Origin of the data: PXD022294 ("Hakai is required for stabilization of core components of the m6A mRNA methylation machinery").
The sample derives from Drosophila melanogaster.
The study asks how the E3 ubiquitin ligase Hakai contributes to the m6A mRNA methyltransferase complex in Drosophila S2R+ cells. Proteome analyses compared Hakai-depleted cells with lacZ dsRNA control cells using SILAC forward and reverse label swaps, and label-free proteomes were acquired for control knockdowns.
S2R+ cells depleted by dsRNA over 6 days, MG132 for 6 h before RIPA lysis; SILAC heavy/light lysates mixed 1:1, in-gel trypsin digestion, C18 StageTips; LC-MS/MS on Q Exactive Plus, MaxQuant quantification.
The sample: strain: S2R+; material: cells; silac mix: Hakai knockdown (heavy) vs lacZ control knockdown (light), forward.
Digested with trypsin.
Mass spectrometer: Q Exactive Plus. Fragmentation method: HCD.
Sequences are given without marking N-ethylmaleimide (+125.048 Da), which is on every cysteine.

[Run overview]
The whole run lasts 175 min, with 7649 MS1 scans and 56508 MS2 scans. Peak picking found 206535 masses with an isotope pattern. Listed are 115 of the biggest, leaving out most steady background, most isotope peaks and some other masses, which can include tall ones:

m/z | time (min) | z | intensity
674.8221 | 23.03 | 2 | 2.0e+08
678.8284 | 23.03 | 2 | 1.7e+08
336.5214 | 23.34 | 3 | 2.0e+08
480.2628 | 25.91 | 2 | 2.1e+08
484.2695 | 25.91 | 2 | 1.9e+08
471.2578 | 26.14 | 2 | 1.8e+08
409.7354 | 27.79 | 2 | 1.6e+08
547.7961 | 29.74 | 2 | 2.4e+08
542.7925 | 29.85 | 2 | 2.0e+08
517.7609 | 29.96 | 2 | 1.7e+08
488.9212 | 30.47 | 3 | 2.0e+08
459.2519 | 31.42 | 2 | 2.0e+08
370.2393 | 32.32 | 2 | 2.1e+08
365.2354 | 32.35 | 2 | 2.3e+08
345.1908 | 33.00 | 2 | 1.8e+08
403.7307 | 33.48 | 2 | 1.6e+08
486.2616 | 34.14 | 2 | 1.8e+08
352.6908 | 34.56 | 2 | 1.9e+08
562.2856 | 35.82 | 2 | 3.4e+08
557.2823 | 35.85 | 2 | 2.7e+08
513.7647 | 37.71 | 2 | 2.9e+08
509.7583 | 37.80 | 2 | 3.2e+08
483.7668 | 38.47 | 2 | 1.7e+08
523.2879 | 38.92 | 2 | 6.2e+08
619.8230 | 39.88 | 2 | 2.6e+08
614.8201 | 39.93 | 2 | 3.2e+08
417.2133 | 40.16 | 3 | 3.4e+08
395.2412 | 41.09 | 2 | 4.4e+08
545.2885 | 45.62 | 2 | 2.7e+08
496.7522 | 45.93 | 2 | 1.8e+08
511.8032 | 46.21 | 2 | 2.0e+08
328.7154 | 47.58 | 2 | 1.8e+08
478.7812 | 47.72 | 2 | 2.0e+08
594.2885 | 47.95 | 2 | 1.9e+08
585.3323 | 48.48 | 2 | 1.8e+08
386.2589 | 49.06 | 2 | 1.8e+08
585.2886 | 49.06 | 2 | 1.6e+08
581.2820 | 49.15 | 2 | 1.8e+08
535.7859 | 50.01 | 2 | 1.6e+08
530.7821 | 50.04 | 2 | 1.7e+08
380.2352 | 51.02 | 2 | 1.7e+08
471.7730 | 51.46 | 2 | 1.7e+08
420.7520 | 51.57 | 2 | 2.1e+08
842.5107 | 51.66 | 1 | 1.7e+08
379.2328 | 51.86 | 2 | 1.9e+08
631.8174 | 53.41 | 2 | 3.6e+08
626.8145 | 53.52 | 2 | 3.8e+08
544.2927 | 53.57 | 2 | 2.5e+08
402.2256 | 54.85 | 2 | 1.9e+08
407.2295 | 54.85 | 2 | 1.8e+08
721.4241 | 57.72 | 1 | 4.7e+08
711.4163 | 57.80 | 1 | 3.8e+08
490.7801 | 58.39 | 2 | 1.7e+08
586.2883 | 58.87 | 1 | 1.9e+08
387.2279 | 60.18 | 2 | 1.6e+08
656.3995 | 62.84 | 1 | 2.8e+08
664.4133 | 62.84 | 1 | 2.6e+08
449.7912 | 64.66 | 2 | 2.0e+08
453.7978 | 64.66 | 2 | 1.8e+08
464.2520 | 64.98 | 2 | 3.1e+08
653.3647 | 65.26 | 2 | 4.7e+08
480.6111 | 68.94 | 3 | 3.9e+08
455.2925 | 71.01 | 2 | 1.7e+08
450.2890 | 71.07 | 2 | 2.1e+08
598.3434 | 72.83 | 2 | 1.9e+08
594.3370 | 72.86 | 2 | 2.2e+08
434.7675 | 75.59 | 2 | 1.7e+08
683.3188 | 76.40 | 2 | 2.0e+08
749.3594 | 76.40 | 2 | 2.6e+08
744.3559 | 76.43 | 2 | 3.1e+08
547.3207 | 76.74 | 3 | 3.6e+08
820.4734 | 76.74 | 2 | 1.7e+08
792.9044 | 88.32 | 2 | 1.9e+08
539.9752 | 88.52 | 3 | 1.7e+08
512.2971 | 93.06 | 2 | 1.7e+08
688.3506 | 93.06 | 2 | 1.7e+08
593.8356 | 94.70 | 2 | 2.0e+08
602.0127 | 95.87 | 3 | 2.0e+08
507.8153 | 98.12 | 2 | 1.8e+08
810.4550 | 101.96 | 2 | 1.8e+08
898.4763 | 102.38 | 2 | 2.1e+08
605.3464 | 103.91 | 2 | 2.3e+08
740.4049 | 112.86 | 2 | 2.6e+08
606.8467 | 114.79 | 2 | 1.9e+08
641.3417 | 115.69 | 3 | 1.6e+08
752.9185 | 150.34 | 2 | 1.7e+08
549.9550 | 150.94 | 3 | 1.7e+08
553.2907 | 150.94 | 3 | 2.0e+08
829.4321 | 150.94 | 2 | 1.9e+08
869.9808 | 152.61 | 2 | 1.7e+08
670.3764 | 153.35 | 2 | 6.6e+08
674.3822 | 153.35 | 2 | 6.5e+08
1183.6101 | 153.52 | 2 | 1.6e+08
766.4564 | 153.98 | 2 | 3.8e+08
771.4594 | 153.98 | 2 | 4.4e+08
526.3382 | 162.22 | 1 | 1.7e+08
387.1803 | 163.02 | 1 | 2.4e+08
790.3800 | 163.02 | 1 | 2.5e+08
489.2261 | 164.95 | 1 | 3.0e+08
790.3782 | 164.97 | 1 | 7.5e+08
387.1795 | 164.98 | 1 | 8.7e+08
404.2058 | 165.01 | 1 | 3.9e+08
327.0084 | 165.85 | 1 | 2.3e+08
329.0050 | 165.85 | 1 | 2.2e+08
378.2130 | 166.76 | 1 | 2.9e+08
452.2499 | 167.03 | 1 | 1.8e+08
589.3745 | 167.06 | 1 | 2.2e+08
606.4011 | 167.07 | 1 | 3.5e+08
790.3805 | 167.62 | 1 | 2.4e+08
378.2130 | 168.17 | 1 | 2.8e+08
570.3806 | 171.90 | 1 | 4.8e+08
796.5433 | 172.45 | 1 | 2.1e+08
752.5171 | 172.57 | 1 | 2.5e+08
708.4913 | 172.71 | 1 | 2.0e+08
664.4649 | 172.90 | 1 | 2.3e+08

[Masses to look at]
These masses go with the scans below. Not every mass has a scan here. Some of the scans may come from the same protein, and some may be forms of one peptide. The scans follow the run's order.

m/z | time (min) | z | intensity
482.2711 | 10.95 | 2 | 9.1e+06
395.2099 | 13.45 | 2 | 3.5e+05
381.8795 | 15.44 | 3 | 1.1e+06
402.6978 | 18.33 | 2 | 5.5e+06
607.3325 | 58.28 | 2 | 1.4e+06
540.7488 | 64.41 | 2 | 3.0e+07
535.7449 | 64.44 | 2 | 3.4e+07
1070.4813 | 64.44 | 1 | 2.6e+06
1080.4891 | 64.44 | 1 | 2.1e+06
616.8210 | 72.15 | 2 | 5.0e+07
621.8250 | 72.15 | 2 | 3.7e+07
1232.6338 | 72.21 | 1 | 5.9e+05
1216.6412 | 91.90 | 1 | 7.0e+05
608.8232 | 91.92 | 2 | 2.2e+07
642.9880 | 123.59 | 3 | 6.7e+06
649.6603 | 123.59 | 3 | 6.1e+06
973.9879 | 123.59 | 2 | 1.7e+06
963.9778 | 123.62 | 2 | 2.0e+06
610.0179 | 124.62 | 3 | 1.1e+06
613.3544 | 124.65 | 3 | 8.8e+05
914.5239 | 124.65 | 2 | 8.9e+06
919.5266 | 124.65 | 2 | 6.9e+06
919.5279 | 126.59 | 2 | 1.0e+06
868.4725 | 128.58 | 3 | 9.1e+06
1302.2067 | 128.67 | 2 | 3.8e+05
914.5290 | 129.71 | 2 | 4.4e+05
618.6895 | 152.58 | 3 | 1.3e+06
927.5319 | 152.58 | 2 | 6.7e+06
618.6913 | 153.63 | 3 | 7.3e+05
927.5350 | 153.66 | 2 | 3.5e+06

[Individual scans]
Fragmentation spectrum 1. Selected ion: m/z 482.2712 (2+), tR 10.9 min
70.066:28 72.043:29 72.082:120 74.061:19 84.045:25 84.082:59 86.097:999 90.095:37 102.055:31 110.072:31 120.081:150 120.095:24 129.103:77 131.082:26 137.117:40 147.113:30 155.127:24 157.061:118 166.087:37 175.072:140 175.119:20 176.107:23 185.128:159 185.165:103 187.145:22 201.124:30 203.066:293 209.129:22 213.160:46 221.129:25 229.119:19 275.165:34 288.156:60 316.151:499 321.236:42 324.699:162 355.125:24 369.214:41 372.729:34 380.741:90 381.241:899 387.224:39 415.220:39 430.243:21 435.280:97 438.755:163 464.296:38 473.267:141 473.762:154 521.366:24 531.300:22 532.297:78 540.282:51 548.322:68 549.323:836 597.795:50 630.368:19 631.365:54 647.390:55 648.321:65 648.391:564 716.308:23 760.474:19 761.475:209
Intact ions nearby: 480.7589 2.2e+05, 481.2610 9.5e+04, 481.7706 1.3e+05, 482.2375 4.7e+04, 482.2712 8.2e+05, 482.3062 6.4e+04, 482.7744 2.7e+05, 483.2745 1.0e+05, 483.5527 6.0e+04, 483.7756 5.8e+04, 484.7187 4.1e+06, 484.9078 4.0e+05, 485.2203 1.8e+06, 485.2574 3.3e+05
Candidates, best first:
- SDLVNNK[Label:13C(6)15N(2)]R[Label:13C(6)15N(4)] [confident, 99%]
What each peak is:
mz,ion
86.097,immonium L/I
381.241,y6++
549.323,y4
648.391,y5
316.151,b3
203.066,b2
761.475,y6
438.755,y7++
324.699,y5++
185.128,y1
473.762,parent-NH3++
473.267,parent-H2O++
175.072,a2
72.082,immonium V
185.165,int LV-CO
435.280,y3
532.297,y4-NH3
288.156,a3
631.365,y5-NH3
213.160,int LV
321.236,y2
387.224,a4
415.220,b4
372.729,y6-NH3++
275.165,y4++
201.124,int DL-CO
430.243,y7-NH3++
229.119,int DL

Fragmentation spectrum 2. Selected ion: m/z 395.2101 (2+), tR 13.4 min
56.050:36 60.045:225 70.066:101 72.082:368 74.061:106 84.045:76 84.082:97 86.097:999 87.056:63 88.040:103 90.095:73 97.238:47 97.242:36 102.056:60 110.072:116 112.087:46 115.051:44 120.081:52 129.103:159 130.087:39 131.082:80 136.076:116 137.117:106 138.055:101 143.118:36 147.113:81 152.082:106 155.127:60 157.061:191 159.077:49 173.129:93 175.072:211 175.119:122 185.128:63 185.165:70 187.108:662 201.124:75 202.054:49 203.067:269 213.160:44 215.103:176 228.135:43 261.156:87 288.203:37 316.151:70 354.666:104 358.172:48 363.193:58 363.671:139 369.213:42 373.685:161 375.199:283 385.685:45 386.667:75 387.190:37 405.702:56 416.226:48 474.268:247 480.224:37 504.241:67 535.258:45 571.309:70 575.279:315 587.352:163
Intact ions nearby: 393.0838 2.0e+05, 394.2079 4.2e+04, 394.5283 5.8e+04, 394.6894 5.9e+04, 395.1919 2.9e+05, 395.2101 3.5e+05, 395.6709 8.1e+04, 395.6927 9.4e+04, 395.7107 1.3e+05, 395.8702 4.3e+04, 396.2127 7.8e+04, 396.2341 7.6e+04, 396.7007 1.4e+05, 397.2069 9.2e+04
Relative to scan 1, the neutral mass is about 174.12 Da lighter. Recurring here: scan 1's b2 and b3. Shifted by that mass: that scan's y2 to 147.113 (y1 here), y3 to 261.156 (y2 here), y4 to 375.199 (y3 here), y5 to 474.268 (y4 here), y6 to 587.352 (y5 here).
Candidates, best first:
- SDLVNNK [confident, 99%]
What each peak is:
mz,ion
86.097,immonium L/I
72.082,immonium V
375.199,y3
203.067,b2
474.268,y4
60.045,a1
175.072,a2
587.352,y5
129.103,y1-H2O
88.040,immonium D
84.082,immonium K-NH3
261.156,y2
147.113,y1
316.151,b3
87.056,immonium N
358.172,y3-NH3
130.087,y1-NH3

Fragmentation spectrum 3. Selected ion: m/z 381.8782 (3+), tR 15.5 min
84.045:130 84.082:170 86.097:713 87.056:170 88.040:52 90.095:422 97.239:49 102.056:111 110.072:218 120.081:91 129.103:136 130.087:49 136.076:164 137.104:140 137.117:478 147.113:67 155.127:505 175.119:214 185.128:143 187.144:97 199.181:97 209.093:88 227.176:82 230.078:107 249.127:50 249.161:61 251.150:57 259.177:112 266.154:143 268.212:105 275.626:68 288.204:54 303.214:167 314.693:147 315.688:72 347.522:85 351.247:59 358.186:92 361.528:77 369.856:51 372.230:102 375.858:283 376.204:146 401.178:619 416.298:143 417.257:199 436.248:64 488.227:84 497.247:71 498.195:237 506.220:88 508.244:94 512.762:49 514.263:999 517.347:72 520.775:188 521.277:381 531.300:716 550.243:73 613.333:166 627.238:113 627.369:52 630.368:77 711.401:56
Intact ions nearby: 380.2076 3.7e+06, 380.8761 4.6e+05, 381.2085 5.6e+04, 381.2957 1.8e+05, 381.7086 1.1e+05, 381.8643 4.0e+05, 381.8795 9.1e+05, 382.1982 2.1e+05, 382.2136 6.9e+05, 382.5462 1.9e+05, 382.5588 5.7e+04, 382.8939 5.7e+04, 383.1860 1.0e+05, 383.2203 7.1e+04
Candidates, best first:
- [Acetyl]-RSDLVNNKR [leaning, 70%]
What each peak is:
mz,ion
514.263,b4
531.300,y4
86.097,immonium L/I
401.178,b3
175.119,y1
417.257,y3
87.056,immonium N
84.082,immonium K-NH3
303.214,y2
613.333,b5
376.204,parent-NH3+++
266.154,y4++
372.230,y6++
630.368,y5
315.688,y5++
88.040,immonium D

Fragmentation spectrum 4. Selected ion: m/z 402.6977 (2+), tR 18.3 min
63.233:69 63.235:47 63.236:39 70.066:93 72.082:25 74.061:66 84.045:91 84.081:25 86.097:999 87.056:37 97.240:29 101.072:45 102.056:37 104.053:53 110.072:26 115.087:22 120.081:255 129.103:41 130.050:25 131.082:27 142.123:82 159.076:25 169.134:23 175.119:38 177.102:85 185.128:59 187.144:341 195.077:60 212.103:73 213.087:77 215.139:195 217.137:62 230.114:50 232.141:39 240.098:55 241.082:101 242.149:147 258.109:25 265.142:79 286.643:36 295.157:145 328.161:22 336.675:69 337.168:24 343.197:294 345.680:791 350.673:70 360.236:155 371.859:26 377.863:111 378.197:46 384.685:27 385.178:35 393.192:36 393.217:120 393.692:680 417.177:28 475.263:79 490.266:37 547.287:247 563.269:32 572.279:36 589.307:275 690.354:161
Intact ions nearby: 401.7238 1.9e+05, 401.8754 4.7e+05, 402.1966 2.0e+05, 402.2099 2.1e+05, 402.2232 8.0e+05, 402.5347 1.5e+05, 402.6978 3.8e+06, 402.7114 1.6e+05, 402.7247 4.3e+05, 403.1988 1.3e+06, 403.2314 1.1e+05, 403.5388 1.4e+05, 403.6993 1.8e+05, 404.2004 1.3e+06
Candidates, best first:
- QEGFTGR[Label:13C(6)15N(4)] [confident, 99%]
What each peak is:
mz,ion
393.692,parent-H2O++
343.197,y3
120.081,immonium F
547.287,y5
242.149,y2
241.082,b2-NH3
84.045,immonium E-H2O
265.142,y5-H2O++
74.061,immonium T
185.128,y1
240.098,b2-H2O
230.114,a2
101.072,a1
102.056,immonium E
490.266,y4
258.109,b2

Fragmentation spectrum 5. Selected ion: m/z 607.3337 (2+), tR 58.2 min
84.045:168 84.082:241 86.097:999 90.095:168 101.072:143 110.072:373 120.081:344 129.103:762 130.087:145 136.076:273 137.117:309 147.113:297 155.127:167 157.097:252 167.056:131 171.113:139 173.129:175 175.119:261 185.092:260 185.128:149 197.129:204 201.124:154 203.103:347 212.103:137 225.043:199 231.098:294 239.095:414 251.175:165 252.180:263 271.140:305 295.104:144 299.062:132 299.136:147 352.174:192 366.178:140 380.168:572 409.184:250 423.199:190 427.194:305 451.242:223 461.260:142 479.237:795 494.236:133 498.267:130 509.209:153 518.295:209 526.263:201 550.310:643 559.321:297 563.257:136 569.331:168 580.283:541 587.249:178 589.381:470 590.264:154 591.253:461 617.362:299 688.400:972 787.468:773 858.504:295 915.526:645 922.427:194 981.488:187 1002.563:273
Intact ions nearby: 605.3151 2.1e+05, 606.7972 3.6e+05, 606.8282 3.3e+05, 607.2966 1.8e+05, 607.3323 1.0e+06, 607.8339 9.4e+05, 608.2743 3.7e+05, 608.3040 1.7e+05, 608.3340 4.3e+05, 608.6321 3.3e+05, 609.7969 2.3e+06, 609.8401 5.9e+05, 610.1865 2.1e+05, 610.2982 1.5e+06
Candidates, best first:
- GGPSGAVAVETIR [confident, 99%]
What each peak is:
mz,ion
86.097,immonium L/I
688.400,y6
787.468,y7
915.526,y9
550.310,y11++
427.194,b6
271.140,a4
617.362,y5
858.504,y8
1002.563,y10
175.119,y1
409.184,b6-H2O
518.295,y4
526.263,b7
84.045,immonium E-H2O
299.136,b4
212.103,b3
498.267,a7

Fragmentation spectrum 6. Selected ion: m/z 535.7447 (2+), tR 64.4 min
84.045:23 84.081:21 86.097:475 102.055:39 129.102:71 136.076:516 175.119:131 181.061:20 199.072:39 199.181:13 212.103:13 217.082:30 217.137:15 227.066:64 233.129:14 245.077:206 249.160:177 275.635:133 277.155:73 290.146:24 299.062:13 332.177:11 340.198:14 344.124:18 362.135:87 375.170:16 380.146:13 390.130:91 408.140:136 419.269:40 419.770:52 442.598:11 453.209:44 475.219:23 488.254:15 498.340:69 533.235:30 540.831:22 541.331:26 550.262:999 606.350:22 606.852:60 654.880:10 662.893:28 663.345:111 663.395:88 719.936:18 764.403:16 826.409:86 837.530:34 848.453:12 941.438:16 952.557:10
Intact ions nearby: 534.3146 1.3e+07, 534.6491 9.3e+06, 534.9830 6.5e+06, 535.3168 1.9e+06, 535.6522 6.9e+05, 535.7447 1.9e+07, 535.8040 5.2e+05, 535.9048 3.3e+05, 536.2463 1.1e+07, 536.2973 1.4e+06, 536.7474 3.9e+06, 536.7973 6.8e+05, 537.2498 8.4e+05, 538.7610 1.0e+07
Candidates, best first:
- EDYLPYDR [confident, 99%]
What each peak is:
mz,ion
550.262,y4
136.076,immonium Y
86.097,immonium L/I
245.077,b2
408.140,b3
275.635,y4++
175.119,y1
663.345,y5
390.130,b3-H2O
826.409,y6
227.066,b2-H2O
453.209,y3
102.055,a1
533.235,y4-NH3
217.082,a2
290.146,y2
84.045,immonium E-H2O
941.438,y7
380.146,a3
332.177,y5++
Likely interfering peptide: YLIMKDPNKPIIR/3 at m/z 534.31, with b2 277.155, y4 498.340, b6 764.403, y7 837.530, y8 952.557

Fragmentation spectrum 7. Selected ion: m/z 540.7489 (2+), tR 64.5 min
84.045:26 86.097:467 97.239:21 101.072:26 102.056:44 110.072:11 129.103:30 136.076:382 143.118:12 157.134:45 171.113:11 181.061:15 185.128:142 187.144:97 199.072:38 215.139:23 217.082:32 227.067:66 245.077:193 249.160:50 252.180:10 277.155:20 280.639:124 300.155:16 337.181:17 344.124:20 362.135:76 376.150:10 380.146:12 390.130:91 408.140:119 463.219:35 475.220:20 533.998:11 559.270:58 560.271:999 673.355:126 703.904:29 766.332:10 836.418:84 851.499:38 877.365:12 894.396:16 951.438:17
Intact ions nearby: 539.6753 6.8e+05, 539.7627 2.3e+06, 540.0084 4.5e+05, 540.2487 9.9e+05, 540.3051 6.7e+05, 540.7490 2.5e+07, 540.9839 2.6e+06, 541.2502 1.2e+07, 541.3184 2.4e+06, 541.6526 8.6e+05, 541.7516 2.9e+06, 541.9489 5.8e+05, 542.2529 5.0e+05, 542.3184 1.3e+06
Compared with scan 6, the neutral mass is about 10.01 Da heavier. Shared peaks include scan 6's b2 and b3. Moved by the same mass, divided by the ion's charge: scan 6's y1 to 185.128, y2 to 300.155, y3 to 463.219, y4 to 560.271, y4++ to 280.639.
Candidates, best first:
- EDYLPYDR[Label:13C(6)15N(4)] [confident, 99%]
What each peak is:
mz,ion
560.271,y4
86.097,immonium L/I
136.076,immonium Y
245.077,b2
185.128,y1
673.355,y5
280.639,y4++
408.140,b3
390.130,b3-H2O
836.418,y6
227.067,b2-H2O
249.160,int YL-CO
102.056,a1
463.219,y3
217.082,a2
84.045,immonium E-H2O
277.155,int YL
951.438,y7
337.181,y5++
300.155,y2
380.146,a3
376.150,int PYD

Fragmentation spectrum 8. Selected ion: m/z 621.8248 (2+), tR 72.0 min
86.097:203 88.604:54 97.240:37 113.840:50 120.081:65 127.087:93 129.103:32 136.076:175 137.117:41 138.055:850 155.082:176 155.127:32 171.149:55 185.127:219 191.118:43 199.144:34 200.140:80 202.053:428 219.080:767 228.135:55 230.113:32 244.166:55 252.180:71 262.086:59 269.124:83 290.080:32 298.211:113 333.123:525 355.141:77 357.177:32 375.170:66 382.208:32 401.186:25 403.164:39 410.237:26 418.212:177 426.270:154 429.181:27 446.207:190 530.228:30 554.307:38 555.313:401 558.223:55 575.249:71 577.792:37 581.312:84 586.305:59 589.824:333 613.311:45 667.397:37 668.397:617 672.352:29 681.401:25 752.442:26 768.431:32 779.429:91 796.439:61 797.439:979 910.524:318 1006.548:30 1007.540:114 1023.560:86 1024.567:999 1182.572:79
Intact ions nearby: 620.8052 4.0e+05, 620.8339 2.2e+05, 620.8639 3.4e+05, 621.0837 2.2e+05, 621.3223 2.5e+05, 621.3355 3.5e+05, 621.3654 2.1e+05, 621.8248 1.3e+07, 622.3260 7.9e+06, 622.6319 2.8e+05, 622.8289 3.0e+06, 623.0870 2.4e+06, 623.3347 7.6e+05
Candidates, best first:
- AM[Oxidation]NLEIEQLR[Label:13C(6)15N(4)] [confident, 99%]
What each peak is:
mz,ion
1024.567,y8
797.439,y6
219.080,b2
668.397,y5
333.123,b3
555.313,y4
589.824,parent-CH4SO++
910.524,y7
185.127,y1
86.097,immonium L/I
446.207,b4
418.212,a4
155.082,b2-CH4SO
426.270,y3
1007.540,y8-NH3
298.211,y2
779.429,y6-H2O
269.124,b3-CH4SO
200.140,int NL-CO
575.249,b5
375.170,int M[Oxidation]NL
262.086,int M[Oxidation]N
586.305,y9++
228.135,int NL
558.223,b5-NH3
613.311,parent-NH3++
554.307,y9-CH4SO++
577.792,y9-NH3++
357.177,int NLE
382.208,b4-CH4SO
1006.548,y8-H2O
429.181,b4-NH3

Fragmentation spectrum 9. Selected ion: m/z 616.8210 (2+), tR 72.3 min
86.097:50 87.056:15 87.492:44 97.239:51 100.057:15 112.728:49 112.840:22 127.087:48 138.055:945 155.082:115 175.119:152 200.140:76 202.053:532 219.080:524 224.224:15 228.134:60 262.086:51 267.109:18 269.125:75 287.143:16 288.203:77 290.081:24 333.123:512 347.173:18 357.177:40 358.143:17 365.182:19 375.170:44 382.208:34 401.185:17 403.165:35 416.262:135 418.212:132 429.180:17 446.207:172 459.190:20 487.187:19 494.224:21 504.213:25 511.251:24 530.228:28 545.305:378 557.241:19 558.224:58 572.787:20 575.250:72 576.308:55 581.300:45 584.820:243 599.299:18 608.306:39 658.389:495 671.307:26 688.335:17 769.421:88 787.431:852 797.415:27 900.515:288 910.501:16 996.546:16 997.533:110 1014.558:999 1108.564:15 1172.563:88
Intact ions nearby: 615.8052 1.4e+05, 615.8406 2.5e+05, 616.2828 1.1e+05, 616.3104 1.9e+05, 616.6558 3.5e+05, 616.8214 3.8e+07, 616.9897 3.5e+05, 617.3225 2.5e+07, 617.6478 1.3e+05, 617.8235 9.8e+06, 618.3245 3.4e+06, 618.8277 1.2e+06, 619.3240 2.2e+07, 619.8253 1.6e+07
Relative to scan 8, the neutral mass is about 10.01 Da lighter. The peaks in common include scan 8's b2, b3, b4 and b5. Moved by the same mass: that scan's y1 to 175.119, y2 to 288.203, y3 to 416.262, y4 to 545.305, y5 to 658.389.
Candidates, best first:
- AM[Oxidation]NLEIEQLR [confident, 99%]
What each peak is:
mz,ion
1014.558,y8
787.431,y6
219.080,b2
333.123,b3
658.389,y5
545.305,y4
900.515,y7
584.820,parent-CH4SO++
446.207,b4
175.119,y1
416.262,y3
418.212,a4
155.082,b2-CH4SO
997.533,y8-NH3
769.421,y6-H2O
288.203,y2
200.140,int NL-CO
269.125,b3-CH4SO
575.250,b5
228.134,int NL
558.224,b5-NH3
262.086,int M[Oxidation]N
86.097,immonium L/I
581.300,y9++
375.170,int M[Oxidation]NL
357.177,int NLE
608.306,parent-NH3++
382.208,b4-CH4SO
671.307,b6-NH3
504.213,int M[Oxidation]NLE
511.251,b5-CH4SO
572.787,y9-NH3++
557.241,b5-H2O
688.335,b6
429.180,b4-NH3
996.546,y8-H2O
87.056,immonium N

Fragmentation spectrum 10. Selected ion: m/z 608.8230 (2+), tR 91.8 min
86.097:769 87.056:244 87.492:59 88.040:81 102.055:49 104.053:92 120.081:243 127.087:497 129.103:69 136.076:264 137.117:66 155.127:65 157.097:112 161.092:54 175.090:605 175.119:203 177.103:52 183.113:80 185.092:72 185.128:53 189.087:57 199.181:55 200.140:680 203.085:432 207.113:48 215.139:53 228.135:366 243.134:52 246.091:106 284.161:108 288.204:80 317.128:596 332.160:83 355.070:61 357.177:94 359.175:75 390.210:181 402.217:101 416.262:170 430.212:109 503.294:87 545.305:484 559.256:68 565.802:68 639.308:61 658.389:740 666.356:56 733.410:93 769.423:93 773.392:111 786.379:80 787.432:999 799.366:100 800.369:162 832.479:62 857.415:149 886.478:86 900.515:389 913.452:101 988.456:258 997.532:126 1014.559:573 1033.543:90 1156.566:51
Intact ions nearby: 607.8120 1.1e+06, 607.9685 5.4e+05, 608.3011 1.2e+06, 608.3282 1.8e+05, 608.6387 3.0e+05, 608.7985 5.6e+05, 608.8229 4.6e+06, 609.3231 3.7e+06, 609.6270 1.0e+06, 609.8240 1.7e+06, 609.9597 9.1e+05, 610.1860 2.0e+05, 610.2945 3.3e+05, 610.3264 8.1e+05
Compared with scan 9, the neutral mass is about 16.00 Da lighter. Recurring here: scan 9's y1, y2, y3, y4, y5, y6, y7 and y8. Shifted by that mass: that scan's b2 to 203.085, b3 to 317.128, b4 to 430.212, b5 to 559.256.
Candidates, best first:
- AMNLEIEQLR [confident, 99%]
What each peak is:
mz,ion
787.432,y6
86.097,immonium L/I
658.389,y5
200.140,int NL-CO
175.090,a2
317.128,b3
1014.559,y8
545.305,y4
203.085,b2
900.515,y7
228.135,int NL
87.056,immonium N
175.119,y1
416.262,y3
997.532,y8-NH3
430.212,b4
246.091,int MN
402.217,a4
357.177,int NLE
769.423,y6-H2O
104.053,immonium M
288.204,y2
359.175,int MNL
559.256,b5
215.139,int LE-CO
243.134,int LE
102.055,immonium E

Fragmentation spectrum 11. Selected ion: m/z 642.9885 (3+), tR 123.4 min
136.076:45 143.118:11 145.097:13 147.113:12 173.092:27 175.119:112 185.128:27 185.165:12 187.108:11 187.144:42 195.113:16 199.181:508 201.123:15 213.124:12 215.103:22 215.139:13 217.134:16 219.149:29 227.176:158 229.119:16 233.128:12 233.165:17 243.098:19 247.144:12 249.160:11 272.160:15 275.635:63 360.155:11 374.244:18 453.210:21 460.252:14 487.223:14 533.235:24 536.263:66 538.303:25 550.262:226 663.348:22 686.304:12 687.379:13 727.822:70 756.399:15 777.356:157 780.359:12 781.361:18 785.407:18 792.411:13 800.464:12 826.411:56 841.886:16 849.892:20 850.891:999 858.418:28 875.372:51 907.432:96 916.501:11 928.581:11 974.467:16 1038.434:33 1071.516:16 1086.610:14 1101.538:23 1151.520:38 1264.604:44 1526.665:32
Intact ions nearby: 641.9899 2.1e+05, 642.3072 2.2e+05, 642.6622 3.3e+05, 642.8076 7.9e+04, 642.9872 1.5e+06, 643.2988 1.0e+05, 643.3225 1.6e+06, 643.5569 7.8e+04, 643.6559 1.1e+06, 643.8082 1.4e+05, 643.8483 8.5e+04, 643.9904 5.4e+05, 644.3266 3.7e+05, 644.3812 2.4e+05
Compared with scan 6, the neutral mass is about 856.47 Da heavier. The peaks in common include scan 6's y1, y3, y4, y4++, y5 and y6. Moved by the same mass: scan 6's b2 to 1101.538 (b8 here), b3 to 1264.604 (b9 here).
Candidates, best first:
- LIFVCREDYLPYDR [confident, 99%]
What each peak is:
mz,ion
850.891,y12++
199.181,a2
550.262,y4
227.176,b2
777.356,y11++
175.119,y1
907.432,y13++
727.822,y10++
275.635,y4++
826.411,y6
136.076,immonium Y
1264.604,b9
219.149,int FV-CO
533.235,y4-NH3
1101.538,b8
663.348,y5
453.210,y3
374.244,b3
841.886,y12-H2O++
247.144,int FV

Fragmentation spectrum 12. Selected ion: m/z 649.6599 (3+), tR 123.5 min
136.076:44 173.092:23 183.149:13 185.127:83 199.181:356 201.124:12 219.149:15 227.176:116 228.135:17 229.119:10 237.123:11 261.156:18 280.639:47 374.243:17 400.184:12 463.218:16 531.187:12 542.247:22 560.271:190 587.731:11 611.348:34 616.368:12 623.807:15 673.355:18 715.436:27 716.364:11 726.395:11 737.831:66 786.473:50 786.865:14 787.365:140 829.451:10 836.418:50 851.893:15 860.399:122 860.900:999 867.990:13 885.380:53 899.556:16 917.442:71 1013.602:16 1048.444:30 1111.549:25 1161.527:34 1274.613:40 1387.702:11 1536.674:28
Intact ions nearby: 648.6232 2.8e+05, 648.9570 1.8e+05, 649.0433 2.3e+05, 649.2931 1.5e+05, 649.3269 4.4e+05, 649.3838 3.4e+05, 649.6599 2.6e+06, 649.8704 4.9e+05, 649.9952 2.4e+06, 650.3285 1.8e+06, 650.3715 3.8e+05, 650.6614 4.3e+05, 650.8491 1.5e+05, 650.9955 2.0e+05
Compared with scan 11, this peptide measures about 20.01 Da heavier. The peaks in common include that scan's b2 and b3. Shifted by that mass, divided by the ion's charge: that scan's y10++ to 737.831, y11++ to 787.365, y12++ to 860.900, y13++ to 917.442.
Candidates, best first:
- LIFVCR[Label:13C(6)15N(4)]EDYLPYDR[Label:13C(6)15N(4)] [confident, 99%]
What each peak is:
mz,ion
860.900,y12++
199.181,a2
560.271,y4
787.365,y11++
227.176,b2
185.127,y1
917.442,y13++
737.831,y10++
836.418,y6
280.639,y4++
136.076,immonium Y
1274.613,b9
1111.549,b8
673.355,y5
374.243,b3
463.218,y3
623.807,y9++
851.893,y12-H2O++
1387.702,b10

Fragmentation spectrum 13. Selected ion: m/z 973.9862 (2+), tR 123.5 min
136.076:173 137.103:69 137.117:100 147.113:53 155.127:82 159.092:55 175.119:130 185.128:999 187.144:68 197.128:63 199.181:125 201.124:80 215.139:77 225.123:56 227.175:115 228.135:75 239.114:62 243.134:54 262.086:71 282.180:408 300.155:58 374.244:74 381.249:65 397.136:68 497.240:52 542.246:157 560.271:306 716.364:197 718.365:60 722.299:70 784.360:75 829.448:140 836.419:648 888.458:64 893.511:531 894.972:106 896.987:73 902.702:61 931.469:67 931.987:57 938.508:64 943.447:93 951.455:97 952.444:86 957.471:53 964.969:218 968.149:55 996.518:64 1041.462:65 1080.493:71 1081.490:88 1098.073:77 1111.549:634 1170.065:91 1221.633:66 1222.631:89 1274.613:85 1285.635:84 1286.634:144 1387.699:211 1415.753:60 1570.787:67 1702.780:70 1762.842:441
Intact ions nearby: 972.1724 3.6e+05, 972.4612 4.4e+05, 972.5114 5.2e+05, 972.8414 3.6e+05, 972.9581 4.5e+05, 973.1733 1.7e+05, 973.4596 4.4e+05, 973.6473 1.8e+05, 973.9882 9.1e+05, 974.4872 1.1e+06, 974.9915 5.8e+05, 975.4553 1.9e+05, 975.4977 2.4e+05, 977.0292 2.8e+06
The same neutral mass as scan 12, at another charge and at about the same time. The peaks in common include that scan's b2, b3, b8, b9, b10, y1, y4 and y6.
Candidates, best first:
- LIFVCR[Label:13C(6)15N(4)]EDYLPYDR[Label:13C(6)15N(4)] [confident, 99%]
What each peak is:
mz,ion
185.128,y1
836.419,y6
1111.549,b8
1762.842,b13
560.271,y4
1387.699,b10
136.076,immonium Y
199.181,a2
227.175,b2
951.455,y7
1081.490,y8 isotope
1274.613,b9
374.244,b3
1080.493,y8
1702.780,y12-H2O
996.518,b7
300.155,y2

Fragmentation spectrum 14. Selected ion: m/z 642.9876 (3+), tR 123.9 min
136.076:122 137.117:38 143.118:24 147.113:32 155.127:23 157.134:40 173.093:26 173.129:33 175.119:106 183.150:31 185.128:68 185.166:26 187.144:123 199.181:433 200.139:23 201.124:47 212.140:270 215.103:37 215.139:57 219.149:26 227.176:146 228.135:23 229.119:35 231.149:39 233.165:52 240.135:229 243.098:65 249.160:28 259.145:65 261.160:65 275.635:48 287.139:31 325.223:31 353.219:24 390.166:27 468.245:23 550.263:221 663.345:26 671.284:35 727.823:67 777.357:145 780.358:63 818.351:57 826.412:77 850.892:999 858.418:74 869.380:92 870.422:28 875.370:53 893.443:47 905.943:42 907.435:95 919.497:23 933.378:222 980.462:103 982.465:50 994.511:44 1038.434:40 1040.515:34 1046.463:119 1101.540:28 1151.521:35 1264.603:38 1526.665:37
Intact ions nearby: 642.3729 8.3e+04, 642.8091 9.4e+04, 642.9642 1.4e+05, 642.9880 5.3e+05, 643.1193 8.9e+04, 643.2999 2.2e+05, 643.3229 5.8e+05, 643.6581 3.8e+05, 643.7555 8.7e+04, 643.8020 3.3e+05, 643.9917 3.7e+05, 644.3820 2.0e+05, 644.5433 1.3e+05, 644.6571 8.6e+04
Same precursor as scan 11 and at about the same time. Recurring here: scan 11's y4, y4++, y5, y6, y10++, y11++, y12++ and y13++.
Candidates, best first:
- LIFVCREDYLPYDR [confident, 99%]
What each peak is:
mz,ion
850.892,y12++
199.181,a2
550.263,y4
227.176,b2
777.357,y11++
136.076,immonium Y
175.119,y1
907.435,y13++
826.412,y6
727.823,y10++
261.160,int IF
233.165,int IF-CO
275.635,y4++
1264.603,b9
1101.540,b8
663.345,y5

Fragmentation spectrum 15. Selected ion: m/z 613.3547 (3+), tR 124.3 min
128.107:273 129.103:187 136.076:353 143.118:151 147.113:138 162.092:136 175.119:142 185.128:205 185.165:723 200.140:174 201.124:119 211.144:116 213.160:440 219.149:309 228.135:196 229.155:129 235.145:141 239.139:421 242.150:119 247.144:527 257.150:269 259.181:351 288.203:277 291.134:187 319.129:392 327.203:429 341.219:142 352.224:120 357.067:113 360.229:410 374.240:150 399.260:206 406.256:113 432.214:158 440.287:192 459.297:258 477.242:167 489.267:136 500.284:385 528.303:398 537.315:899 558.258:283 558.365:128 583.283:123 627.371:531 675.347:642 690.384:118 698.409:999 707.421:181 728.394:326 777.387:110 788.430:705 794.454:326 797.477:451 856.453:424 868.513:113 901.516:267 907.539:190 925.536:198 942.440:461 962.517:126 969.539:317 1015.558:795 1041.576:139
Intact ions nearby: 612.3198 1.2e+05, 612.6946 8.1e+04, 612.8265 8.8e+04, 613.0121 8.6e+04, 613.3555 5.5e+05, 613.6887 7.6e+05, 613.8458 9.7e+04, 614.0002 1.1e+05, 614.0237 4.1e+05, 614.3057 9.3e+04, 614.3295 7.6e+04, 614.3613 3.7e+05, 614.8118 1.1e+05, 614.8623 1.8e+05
Candidates, best first:
- VFIVVGGGPSGAVAVETIR[Label:13C(6)15N(4)] [confident, 99%]
What each peak is:
mz,ion
698.409,y6
627.371,y5
247.144,b2
797.477,y7
360.229,b3
528.303,y4
219.149,a2
459.297,b4
399.260,y3
185.128,y1
925.536,y9
228.135,int GAV
341.219,int AVAV
1041.576,b12
558.365,b5
242.150,int AVA
690.384,y15++
868.513,y8

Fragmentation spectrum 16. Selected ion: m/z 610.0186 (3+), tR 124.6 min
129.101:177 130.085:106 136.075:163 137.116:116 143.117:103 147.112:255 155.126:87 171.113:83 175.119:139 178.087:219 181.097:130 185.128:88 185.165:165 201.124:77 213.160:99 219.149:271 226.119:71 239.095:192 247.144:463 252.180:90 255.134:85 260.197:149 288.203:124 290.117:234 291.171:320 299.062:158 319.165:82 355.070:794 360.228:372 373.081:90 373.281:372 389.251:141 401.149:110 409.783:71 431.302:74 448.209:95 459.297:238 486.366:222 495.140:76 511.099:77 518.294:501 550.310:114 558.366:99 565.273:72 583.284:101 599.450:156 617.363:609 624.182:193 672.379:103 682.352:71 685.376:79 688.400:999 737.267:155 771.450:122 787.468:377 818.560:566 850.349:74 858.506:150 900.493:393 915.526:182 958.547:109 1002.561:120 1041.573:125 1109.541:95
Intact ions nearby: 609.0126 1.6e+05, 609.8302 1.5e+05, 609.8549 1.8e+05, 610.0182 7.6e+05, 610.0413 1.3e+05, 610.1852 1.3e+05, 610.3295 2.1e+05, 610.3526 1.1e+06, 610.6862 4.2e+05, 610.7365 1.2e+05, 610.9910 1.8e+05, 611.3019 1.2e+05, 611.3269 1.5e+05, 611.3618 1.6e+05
Against scan 15, the neutral mass is about 10.01 Da lighter. Recurring here: scan 15's b2, b3, b4, b5 and b12. Shifted by that mass: scan 15's y1 to 175.119, y3 to 389.251, y4 to 518.294, y5 to 617.363, y6 to 688.400.
Candidates, best first:
- VFIVVGGGPSGAVAVETIR [confident, 99%]
What each peak is:
mz,ion
688.400,y6
617.363,y5
518.294,y4
247.144,b2
787.468,y7
360.228,b3
219.149,a2
459.297,b4
915.526,y9
185.165,int IV-CO
858.506,y8
389.251,y3
175.119,y1
1041.573,b12
288.203,y2
1002.561,y10
550.310,y11++
143.117,int AV-CO
213.160,int IV
558.366,b5
171.113,int AV
685.376,y15++
431.302,a4

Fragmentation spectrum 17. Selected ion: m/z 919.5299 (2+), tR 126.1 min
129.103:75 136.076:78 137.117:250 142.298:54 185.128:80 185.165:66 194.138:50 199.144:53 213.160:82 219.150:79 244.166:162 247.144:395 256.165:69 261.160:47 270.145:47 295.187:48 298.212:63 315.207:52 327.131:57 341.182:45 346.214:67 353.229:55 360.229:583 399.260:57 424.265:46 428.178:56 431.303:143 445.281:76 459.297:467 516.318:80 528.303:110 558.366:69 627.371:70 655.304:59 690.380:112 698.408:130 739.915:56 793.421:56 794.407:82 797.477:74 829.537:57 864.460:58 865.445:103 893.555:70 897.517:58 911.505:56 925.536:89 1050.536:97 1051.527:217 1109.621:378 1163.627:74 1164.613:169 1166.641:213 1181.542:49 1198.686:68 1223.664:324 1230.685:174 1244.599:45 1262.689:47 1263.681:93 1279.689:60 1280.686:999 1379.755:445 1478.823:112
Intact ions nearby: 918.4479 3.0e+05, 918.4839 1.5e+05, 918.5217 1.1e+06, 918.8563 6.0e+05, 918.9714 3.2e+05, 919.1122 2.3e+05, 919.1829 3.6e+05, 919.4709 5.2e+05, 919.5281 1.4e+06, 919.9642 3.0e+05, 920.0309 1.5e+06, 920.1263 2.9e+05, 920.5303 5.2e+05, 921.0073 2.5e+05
Same neutral mass as scan 15, at another charge, but 2 min later. Recurring here: scan 15's y1, y3, y4, y5, y6, y7, y9 and y15++.
Candidates, best first:
- VFIVVGGGPSGAVAVETIR[Label:13C(6)15N(4)] [confident, 99%]
What each peak is:
mz,ion
1280.686,y14
360.229,b3
459.297,b4
1379.755,y15
247.144,b2
1109.621,y11
1223.664,y13
1166.641,y12
431.303,a4
698.408,y6
690.380,y15++
1478.823,y16
528.303,y4
925.536,y9
213.160,int IV
185.128,y1
219.150,a2
797.477,y7
627.371,y5
256.165,int VVG
558.366,b5
185.165,int IV-CO
298.212,y2
399.260,y3
739.915,y16++
199.144,int VV
261.160,int FI

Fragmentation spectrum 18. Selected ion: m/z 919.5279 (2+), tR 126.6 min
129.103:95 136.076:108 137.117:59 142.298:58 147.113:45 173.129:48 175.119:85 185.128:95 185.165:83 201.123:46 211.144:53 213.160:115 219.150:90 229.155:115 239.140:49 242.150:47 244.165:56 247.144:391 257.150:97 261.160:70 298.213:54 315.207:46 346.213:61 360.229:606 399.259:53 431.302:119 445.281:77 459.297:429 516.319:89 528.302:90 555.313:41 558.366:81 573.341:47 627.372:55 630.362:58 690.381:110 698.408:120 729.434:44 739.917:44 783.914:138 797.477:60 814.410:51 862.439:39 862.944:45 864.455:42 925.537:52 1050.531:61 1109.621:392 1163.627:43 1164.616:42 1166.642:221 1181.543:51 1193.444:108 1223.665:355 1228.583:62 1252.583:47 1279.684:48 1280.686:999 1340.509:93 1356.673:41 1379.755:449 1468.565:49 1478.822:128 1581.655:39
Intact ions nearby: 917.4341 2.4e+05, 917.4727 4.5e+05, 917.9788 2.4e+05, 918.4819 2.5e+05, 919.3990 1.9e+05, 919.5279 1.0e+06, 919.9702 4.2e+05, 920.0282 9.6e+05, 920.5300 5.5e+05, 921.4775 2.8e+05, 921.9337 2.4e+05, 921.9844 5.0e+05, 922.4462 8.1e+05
The same neutral mass as scan 15, in a different charge state, but 2 min later. Shared peaks include scan 15's y1, y3, y4, y5, y6, y7, y9 and y15++.
Candidates, best first:
- VFIVVGGGPSGAVAVETIR[Label:13C(6)15N(4)] [confident, 99%]
What each peak is:
mz,ion
1280.686,y14
360.229,b3
1379.755,y15
459.297,b4
1109.621,y11
247.144,b2
1223.665,y13
1166.642,y12
1478.822,y16
698.408,y6
431.302,a4
213.160,int IV
690.381,y15++
185.128,y1
528.302,y4
219.150,a2
185.165,int IV-CO
558.366,b5
261.160,int FI
797.477,y7
627.372,y5
298.213,y2
399.259,y3
925.537,y9
242.150,int AVA
729.434,b8
739.917,y16++
555.313,y11++

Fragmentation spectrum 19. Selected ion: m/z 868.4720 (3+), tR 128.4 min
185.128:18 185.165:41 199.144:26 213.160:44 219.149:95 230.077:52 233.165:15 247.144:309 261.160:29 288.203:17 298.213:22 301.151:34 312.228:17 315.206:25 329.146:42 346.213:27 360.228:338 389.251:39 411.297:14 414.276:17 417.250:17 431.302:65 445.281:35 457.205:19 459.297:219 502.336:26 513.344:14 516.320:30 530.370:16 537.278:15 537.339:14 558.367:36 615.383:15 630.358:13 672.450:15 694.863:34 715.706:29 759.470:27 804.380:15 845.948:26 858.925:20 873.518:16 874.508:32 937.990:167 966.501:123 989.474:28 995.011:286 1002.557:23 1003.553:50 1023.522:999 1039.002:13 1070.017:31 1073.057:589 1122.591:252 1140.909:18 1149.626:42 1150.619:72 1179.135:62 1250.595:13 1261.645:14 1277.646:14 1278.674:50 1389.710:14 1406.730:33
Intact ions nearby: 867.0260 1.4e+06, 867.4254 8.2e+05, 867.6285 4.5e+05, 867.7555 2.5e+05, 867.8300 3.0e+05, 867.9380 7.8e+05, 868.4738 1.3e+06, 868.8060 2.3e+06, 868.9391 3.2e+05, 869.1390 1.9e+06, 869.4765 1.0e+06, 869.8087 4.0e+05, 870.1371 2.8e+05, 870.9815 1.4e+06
Against scan 16, this peptide measures about 775.36 Da heavier. The peaks in common include scan 16's b2, b3, b4 and b5. Shifted by that mass, divided by the ion's charge: that scan's y11++ to 937.990 (y18++ here), y15++ to 1073.057 (y22++ here).
Candidates, best first:
- VFIVVGGGPSGAVAVETIRQEGFTGR [fairly confident, 90%]
What each peak is:
mz,ion
1023.522,y21++
1073.057,y22++
360.228,b3
247.144,b2
995.011,y20++
1122.591,y23++
459.297,b4
937.990,y18++
966.501,y19++
219.149,a2
431.302,a4
1179.135,y24++
213.160,int IV
185.165,int IV-CO
558.367,b5
261.160,int FI
199.144,int VV
845.948,y16++
312.228,int IVV
530.370,a5
537.278,y5
615.383,b6
233.165,int FI-CO

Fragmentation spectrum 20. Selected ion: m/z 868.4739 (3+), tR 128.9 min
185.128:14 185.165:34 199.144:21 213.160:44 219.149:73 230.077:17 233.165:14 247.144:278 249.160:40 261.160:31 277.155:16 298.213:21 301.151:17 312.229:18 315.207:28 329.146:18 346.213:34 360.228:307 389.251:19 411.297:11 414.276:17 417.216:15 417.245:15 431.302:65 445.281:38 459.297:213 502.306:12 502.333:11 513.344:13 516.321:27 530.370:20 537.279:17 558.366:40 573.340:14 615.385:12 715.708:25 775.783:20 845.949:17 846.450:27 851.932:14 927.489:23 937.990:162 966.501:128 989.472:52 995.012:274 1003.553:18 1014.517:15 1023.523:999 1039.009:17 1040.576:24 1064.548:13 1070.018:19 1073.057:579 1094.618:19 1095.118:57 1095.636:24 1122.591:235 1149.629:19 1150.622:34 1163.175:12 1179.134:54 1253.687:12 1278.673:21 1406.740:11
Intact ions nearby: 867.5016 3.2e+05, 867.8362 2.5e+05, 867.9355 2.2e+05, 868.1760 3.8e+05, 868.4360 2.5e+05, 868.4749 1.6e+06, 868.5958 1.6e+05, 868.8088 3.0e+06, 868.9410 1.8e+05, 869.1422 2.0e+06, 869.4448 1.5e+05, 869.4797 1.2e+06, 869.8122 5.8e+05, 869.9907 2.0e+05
Same precursor as scan 19 and at about the same time. The peaks in common include that scan's y16++, y18++, y19++, y20++, y21++, y22++, y23++ and y24++.
Candidates, best first:
- VFIVVGGGPSGAVAVETIRQEGFTGR [fairly confident, 90%]
What each peak is:
mz,ion
1023.523,y21++
1073.057,y22++
360.228,b3
247.144,b2
995.012,y20++
1122.591,y23++
459.297,b4
937.990,y18++
966.501,y19++
219.149,a2
431.302,a4
1179.134,y24++
213.160,int IV
558.366,b5
185.165,int IV-CO
261.160,int FI
846.450,y16++ isotope
199.144,int VV
530.370,a5
312.229,int IVV
845.949,y16++
537.279,y5
1014.517,y21-H2O++
233.165,int FI-CO
1064.548,y22-NH3++
615.385,b6

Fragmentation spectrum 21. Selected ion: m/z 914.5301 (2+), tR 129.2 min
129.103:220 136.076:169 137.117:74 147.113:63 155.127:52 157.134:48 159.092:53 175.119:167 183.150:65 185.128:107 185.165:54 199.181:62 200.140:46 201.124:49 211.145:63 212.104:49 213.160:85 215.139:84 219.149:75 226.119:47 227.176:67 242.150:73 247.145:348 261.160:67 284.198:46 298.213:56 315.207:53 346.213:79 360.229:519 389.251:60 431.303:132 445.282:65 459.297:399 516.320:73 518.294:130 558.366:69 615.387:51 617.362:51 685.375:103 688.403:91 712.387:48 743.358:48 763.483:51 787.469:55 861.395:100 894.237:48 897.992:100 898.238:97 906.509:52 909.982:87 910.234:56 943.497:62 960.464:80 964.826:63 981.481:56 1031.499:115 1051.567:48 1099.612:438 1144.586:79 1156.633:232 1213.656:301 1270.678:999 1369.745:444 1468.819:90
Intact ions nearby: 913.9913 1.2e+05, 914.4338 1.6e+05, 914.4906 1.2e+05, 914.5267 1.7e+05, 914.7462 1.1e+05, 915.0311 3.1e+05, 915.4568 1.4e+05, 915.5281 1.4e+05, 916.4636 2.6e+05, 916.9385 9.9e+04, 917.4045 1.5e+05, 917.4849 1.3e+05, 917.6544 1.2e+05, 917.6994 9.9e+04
The same neutral mass as scan 16, in a different charge state, but 5 min later. Recurring here: scan 16's b5, y1, y3, y4, y5, y6, y7 and y15++.
Candidates, best first:
- VFIVVGGGPSGAVAVETIR [fairly confident, 90%]
What each peak is:
mz,ion
1270.678,y14
360.229,b3
1369.745,y15
1099.612,y11
459.297,b4
247.145,b2
1213.656,y13
1156.633,y12
175.119,y1
431.303,a4
518.294,y4
685.375,y15++
688.403,y6
1468.819,y16
213.160,int IV
215.139,int TI
219.149,a2
242.150,int AVA
558.366,b5
261.160,int FI
389.251,y3
787.469,y7
185.165,int IV-CO
617.362,y5
615.387,b6
212.104,int GGP

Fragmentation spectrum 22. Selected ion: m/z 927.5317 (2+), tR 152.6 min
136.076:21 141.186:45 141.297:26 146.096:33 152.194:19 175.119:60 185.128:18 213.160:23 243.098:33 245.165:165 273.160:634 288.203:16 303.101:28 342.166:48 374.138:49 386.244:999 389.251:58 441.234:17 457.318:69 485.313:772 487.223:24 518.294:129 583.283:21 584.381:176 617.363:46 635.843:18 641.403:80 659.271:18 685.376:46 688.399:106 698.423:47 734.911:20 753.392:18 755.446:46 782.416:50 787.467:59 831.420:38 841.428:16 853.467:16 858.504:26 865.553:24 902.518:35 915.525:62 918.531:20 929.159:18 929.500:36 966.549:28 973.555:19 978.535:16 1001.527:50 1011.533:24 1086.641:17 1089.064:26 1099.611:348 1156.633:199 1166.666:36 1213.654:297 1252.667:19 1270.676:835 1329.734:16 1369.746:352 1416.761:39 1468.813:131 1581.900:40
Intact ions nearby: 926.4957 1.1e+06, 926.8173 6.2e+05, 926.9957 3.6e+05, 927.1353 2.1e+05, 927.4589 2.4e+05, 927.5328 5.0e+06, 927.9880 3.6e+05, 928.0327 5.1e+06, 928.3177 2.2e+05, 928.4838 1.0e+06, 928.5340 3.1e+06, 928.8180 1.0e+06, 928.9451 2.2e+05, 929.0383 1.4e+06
Compared with scan 21, the neutral mass is about 26.00 Da heavier. Recurring here: scan 21's y7, y11, y12, y13, y14, y15, y15++ and y16. Moved by the same mass: that scan's b4 to 485.313, b5 to 584.381, b6 to 641.403.
Candidates, best first:
- [Delta:H(2)C(2)]-VFIVVGGGPSGAVAVETIR [fairly confident, 85%]
What each peak is:
mz,ion
386.244,b3
1270.676,y14
485.313,b4
273.160,b2
1369.746,y15
1099.611,y11
1213.654,y13
1156.633,y12
584.381,b5
245.165,a2
1468.813,y16
518.294,y4
688.399,y6
641.403,b6
457.318,a4
915.525,y9
175.119,y1
787.467,y7
389.251,y3
698.423,b7
685.376,y15++
617.363,y5
755.446,b8
1581.900,y17
1166.666,b13
858.504,y8
213.160,int IV
734.911,y16++
918.531,parent-H2O++
1252.667,y14-H2O
635.843,y14++
288.203,y2
978.535,b11-H2O

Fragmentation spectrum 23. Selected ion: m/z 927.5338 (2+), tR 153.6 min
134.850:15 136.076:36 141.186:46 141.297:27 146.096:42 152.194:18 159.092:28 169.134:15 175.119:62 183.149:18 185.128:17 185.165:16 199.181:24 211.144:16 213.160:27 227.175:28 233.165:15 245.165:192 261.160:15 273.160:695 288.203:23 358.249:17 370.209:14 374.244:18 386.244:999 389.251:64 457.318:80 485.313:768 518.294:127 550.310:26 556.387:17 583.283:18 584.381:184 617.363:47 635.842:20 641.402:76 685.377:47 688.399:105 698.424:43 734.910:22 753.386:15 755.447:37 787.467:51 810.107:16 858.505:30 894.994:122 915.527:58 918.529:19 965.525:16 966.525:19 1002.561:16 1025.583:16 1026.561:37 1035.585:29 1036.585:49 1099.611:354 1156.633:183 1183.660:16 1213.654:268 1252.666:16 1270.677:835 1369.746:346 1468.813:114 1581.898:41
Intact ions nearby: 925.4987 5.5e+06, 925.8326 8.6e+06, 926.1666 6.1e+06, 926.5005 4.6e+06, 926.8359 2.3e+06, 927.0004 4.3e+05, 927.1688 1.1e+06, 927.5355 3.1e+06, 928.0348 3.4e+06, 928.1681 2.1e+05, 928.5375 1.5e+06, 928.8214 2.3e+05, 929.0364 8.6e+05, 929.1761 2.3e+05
The same precursor as scan 22. Shared peaks include scan 22's y13, y14, y14++, y15, y15++, y16, y16++ and y17.
Candidates, best first:
- [Delta:H(2)C(2)]-VFIVVGGGPSGAVAVETIR [fairly confident, 85%]
What each peak is:
mz,ion
386.244,b3
1270.677,y14
485.313,b4
273.160,b2
1099.611,y11
1369.746,y15
1213.654,y13
245.165,a2
584.381,b5
1156.633,y12
518.294,y4
1468.813,y16
688.399,y6
457.318,a4
641.402,b6
389.251,y3
175.119,y1
915.527,y9
787.467,y7
685.377,y15++
617.363,y5
698.424,b7
1581.898,y17
755.447,b8
858.505,y8
213.160,int IV
550.310,y11++
288.203,y2
734.910,y16++
635.842,y14++
918.529,parent-H2O++
358.249,a3
556.387,a5
1002.561,y10
185.165,int IV-CO
1252.666,y14-H2O
261.160,int FI
233.165,int FI-CO

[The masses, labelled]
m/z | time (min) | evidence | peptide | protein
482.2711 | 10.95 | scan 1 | SDLVNNK[Label:13C(6)15N(2)]R[Label:13C(6)15N(4)] | EG:22E5.5
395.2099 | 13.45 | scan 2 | SDLVNNK | EG:22E5.5
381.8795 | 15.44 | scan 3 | [Acetyl]-RSDLVNNKR (uncertain) | EG:22E5.5, if the peptide is right
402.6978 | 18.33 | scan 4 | QEGFTGR[Label:13C(6)15N(4)] | EG:22E5.5
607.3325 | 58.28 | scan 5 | GGPSGAVAVETIR | EG:22E5.5
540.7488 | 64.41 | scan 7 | EDYLPYDR[Label:13C(6)15N(4)] | EG:22E5.5
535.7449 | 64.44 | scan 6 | EDYLPYDR | EG:22E5.5
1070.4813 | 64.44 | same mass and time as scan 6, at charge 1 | EDYLPYDR | EG:22E5.5
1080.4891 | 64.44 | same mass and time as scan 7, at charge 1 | EDYLPYDR[Label:13C(6)15N(4)] | EG:22E5.5
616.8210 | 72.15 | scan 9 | AM[Oxidation]NLEIEQLR | EG:22E5.5
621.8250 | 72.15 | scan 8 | AM[Oxidation]NLEIEQLR[Label:13C(6)15N(4)] | EG:22E5.5
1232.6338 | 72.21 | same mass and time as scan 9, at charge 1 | AM[Oxidation]NLEIEQLR | EG:22E5.5
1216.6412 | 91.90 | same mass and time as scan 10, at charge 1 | AMNLEIEQLR | EG:22E5.5
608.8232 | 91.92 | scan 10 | AMNLEIEQLR | EG:22E5.5
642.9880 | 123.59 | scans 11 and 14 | LIFVCREDYLPYDR | EG:22E5.5
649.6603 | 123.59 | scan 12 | LIFVCR[Label:13C(6)15N(4)]EDYLPYDR[Label:13C(6)15N(4)] | EG:22E5.5
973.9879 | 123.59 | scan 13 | LIFVCR[Label:13C(6)15N(4)]EDYLPYDR[Label:13C(6)15N(4)] | EG:22E5.5
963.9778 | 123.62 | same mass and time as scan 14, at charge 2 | LIFVCREDYLPYDR | EG:22E5.5
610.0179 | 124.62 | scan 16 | VFIVVGGGPSGAVAVETIR | EG:22E5.5
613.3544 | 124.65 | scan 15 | VFIVVGGGPSGAVAVETIR[Label:13C(6)15N(4)] | EG:22E5.5
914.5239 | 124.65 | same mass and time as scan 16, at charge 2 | VFIVVGGGPSGAVAVETIR | EG:22E5.5
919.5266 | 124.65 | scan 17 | VFIVVGGGPSGAVAVETIR[Label:13C(6)15N(4)] | EG:22E5.5
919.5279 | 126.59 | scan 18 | VFIVVGGGPSGAVAVETIR[Label:13C(6)15N(4)] | EG:22E5.5
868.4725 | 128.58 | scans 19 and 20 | VFIVVGGGPSGAVAVETIRQEGFTGR | EG:22E5.5
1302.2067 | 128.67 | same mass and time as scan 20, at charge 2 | VFIVVGGGPSGAVAVETIRQEGFTGR | EG:22E5.5
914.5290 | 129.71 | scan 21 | VFIVVGGGPSGAVAVETIR | EG:22E5.5
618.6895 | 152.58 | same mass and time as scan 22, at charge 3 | [Delta:H(2)C(2)]-VFIVVGGGPSGAVAVETIR | EG:22E5.5
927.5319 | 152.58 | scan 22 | [Delta:H(2)C(2)]-VFIVVGGGPSGAVAVETIR | EG:22E5.5
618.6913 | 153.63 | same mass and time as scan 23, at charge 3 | [Delta:H(2)C(2)]-VFIVVGGGPSGAVAVETIR | EG:22E5.5
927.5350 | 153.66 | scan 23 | [Delta:H(2)C(2)]-VFIVVGGGPSGAVAVETIR | EG:22E5.5

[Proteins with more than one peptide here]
- Scans 1, 2, 4, 5, 6, 7, 8, 9, 10, 11, 12, 13, 14, 15, 16, 17, 18, 19, 20, 21, 22 and 23: 9 peptides of EG:22E5.5 protein (EG:22E5.5, Q7K7B5). These scans cover residues 232-239, 253-292 and 298-307 of its 665 residues. Scan 3 may belong here too.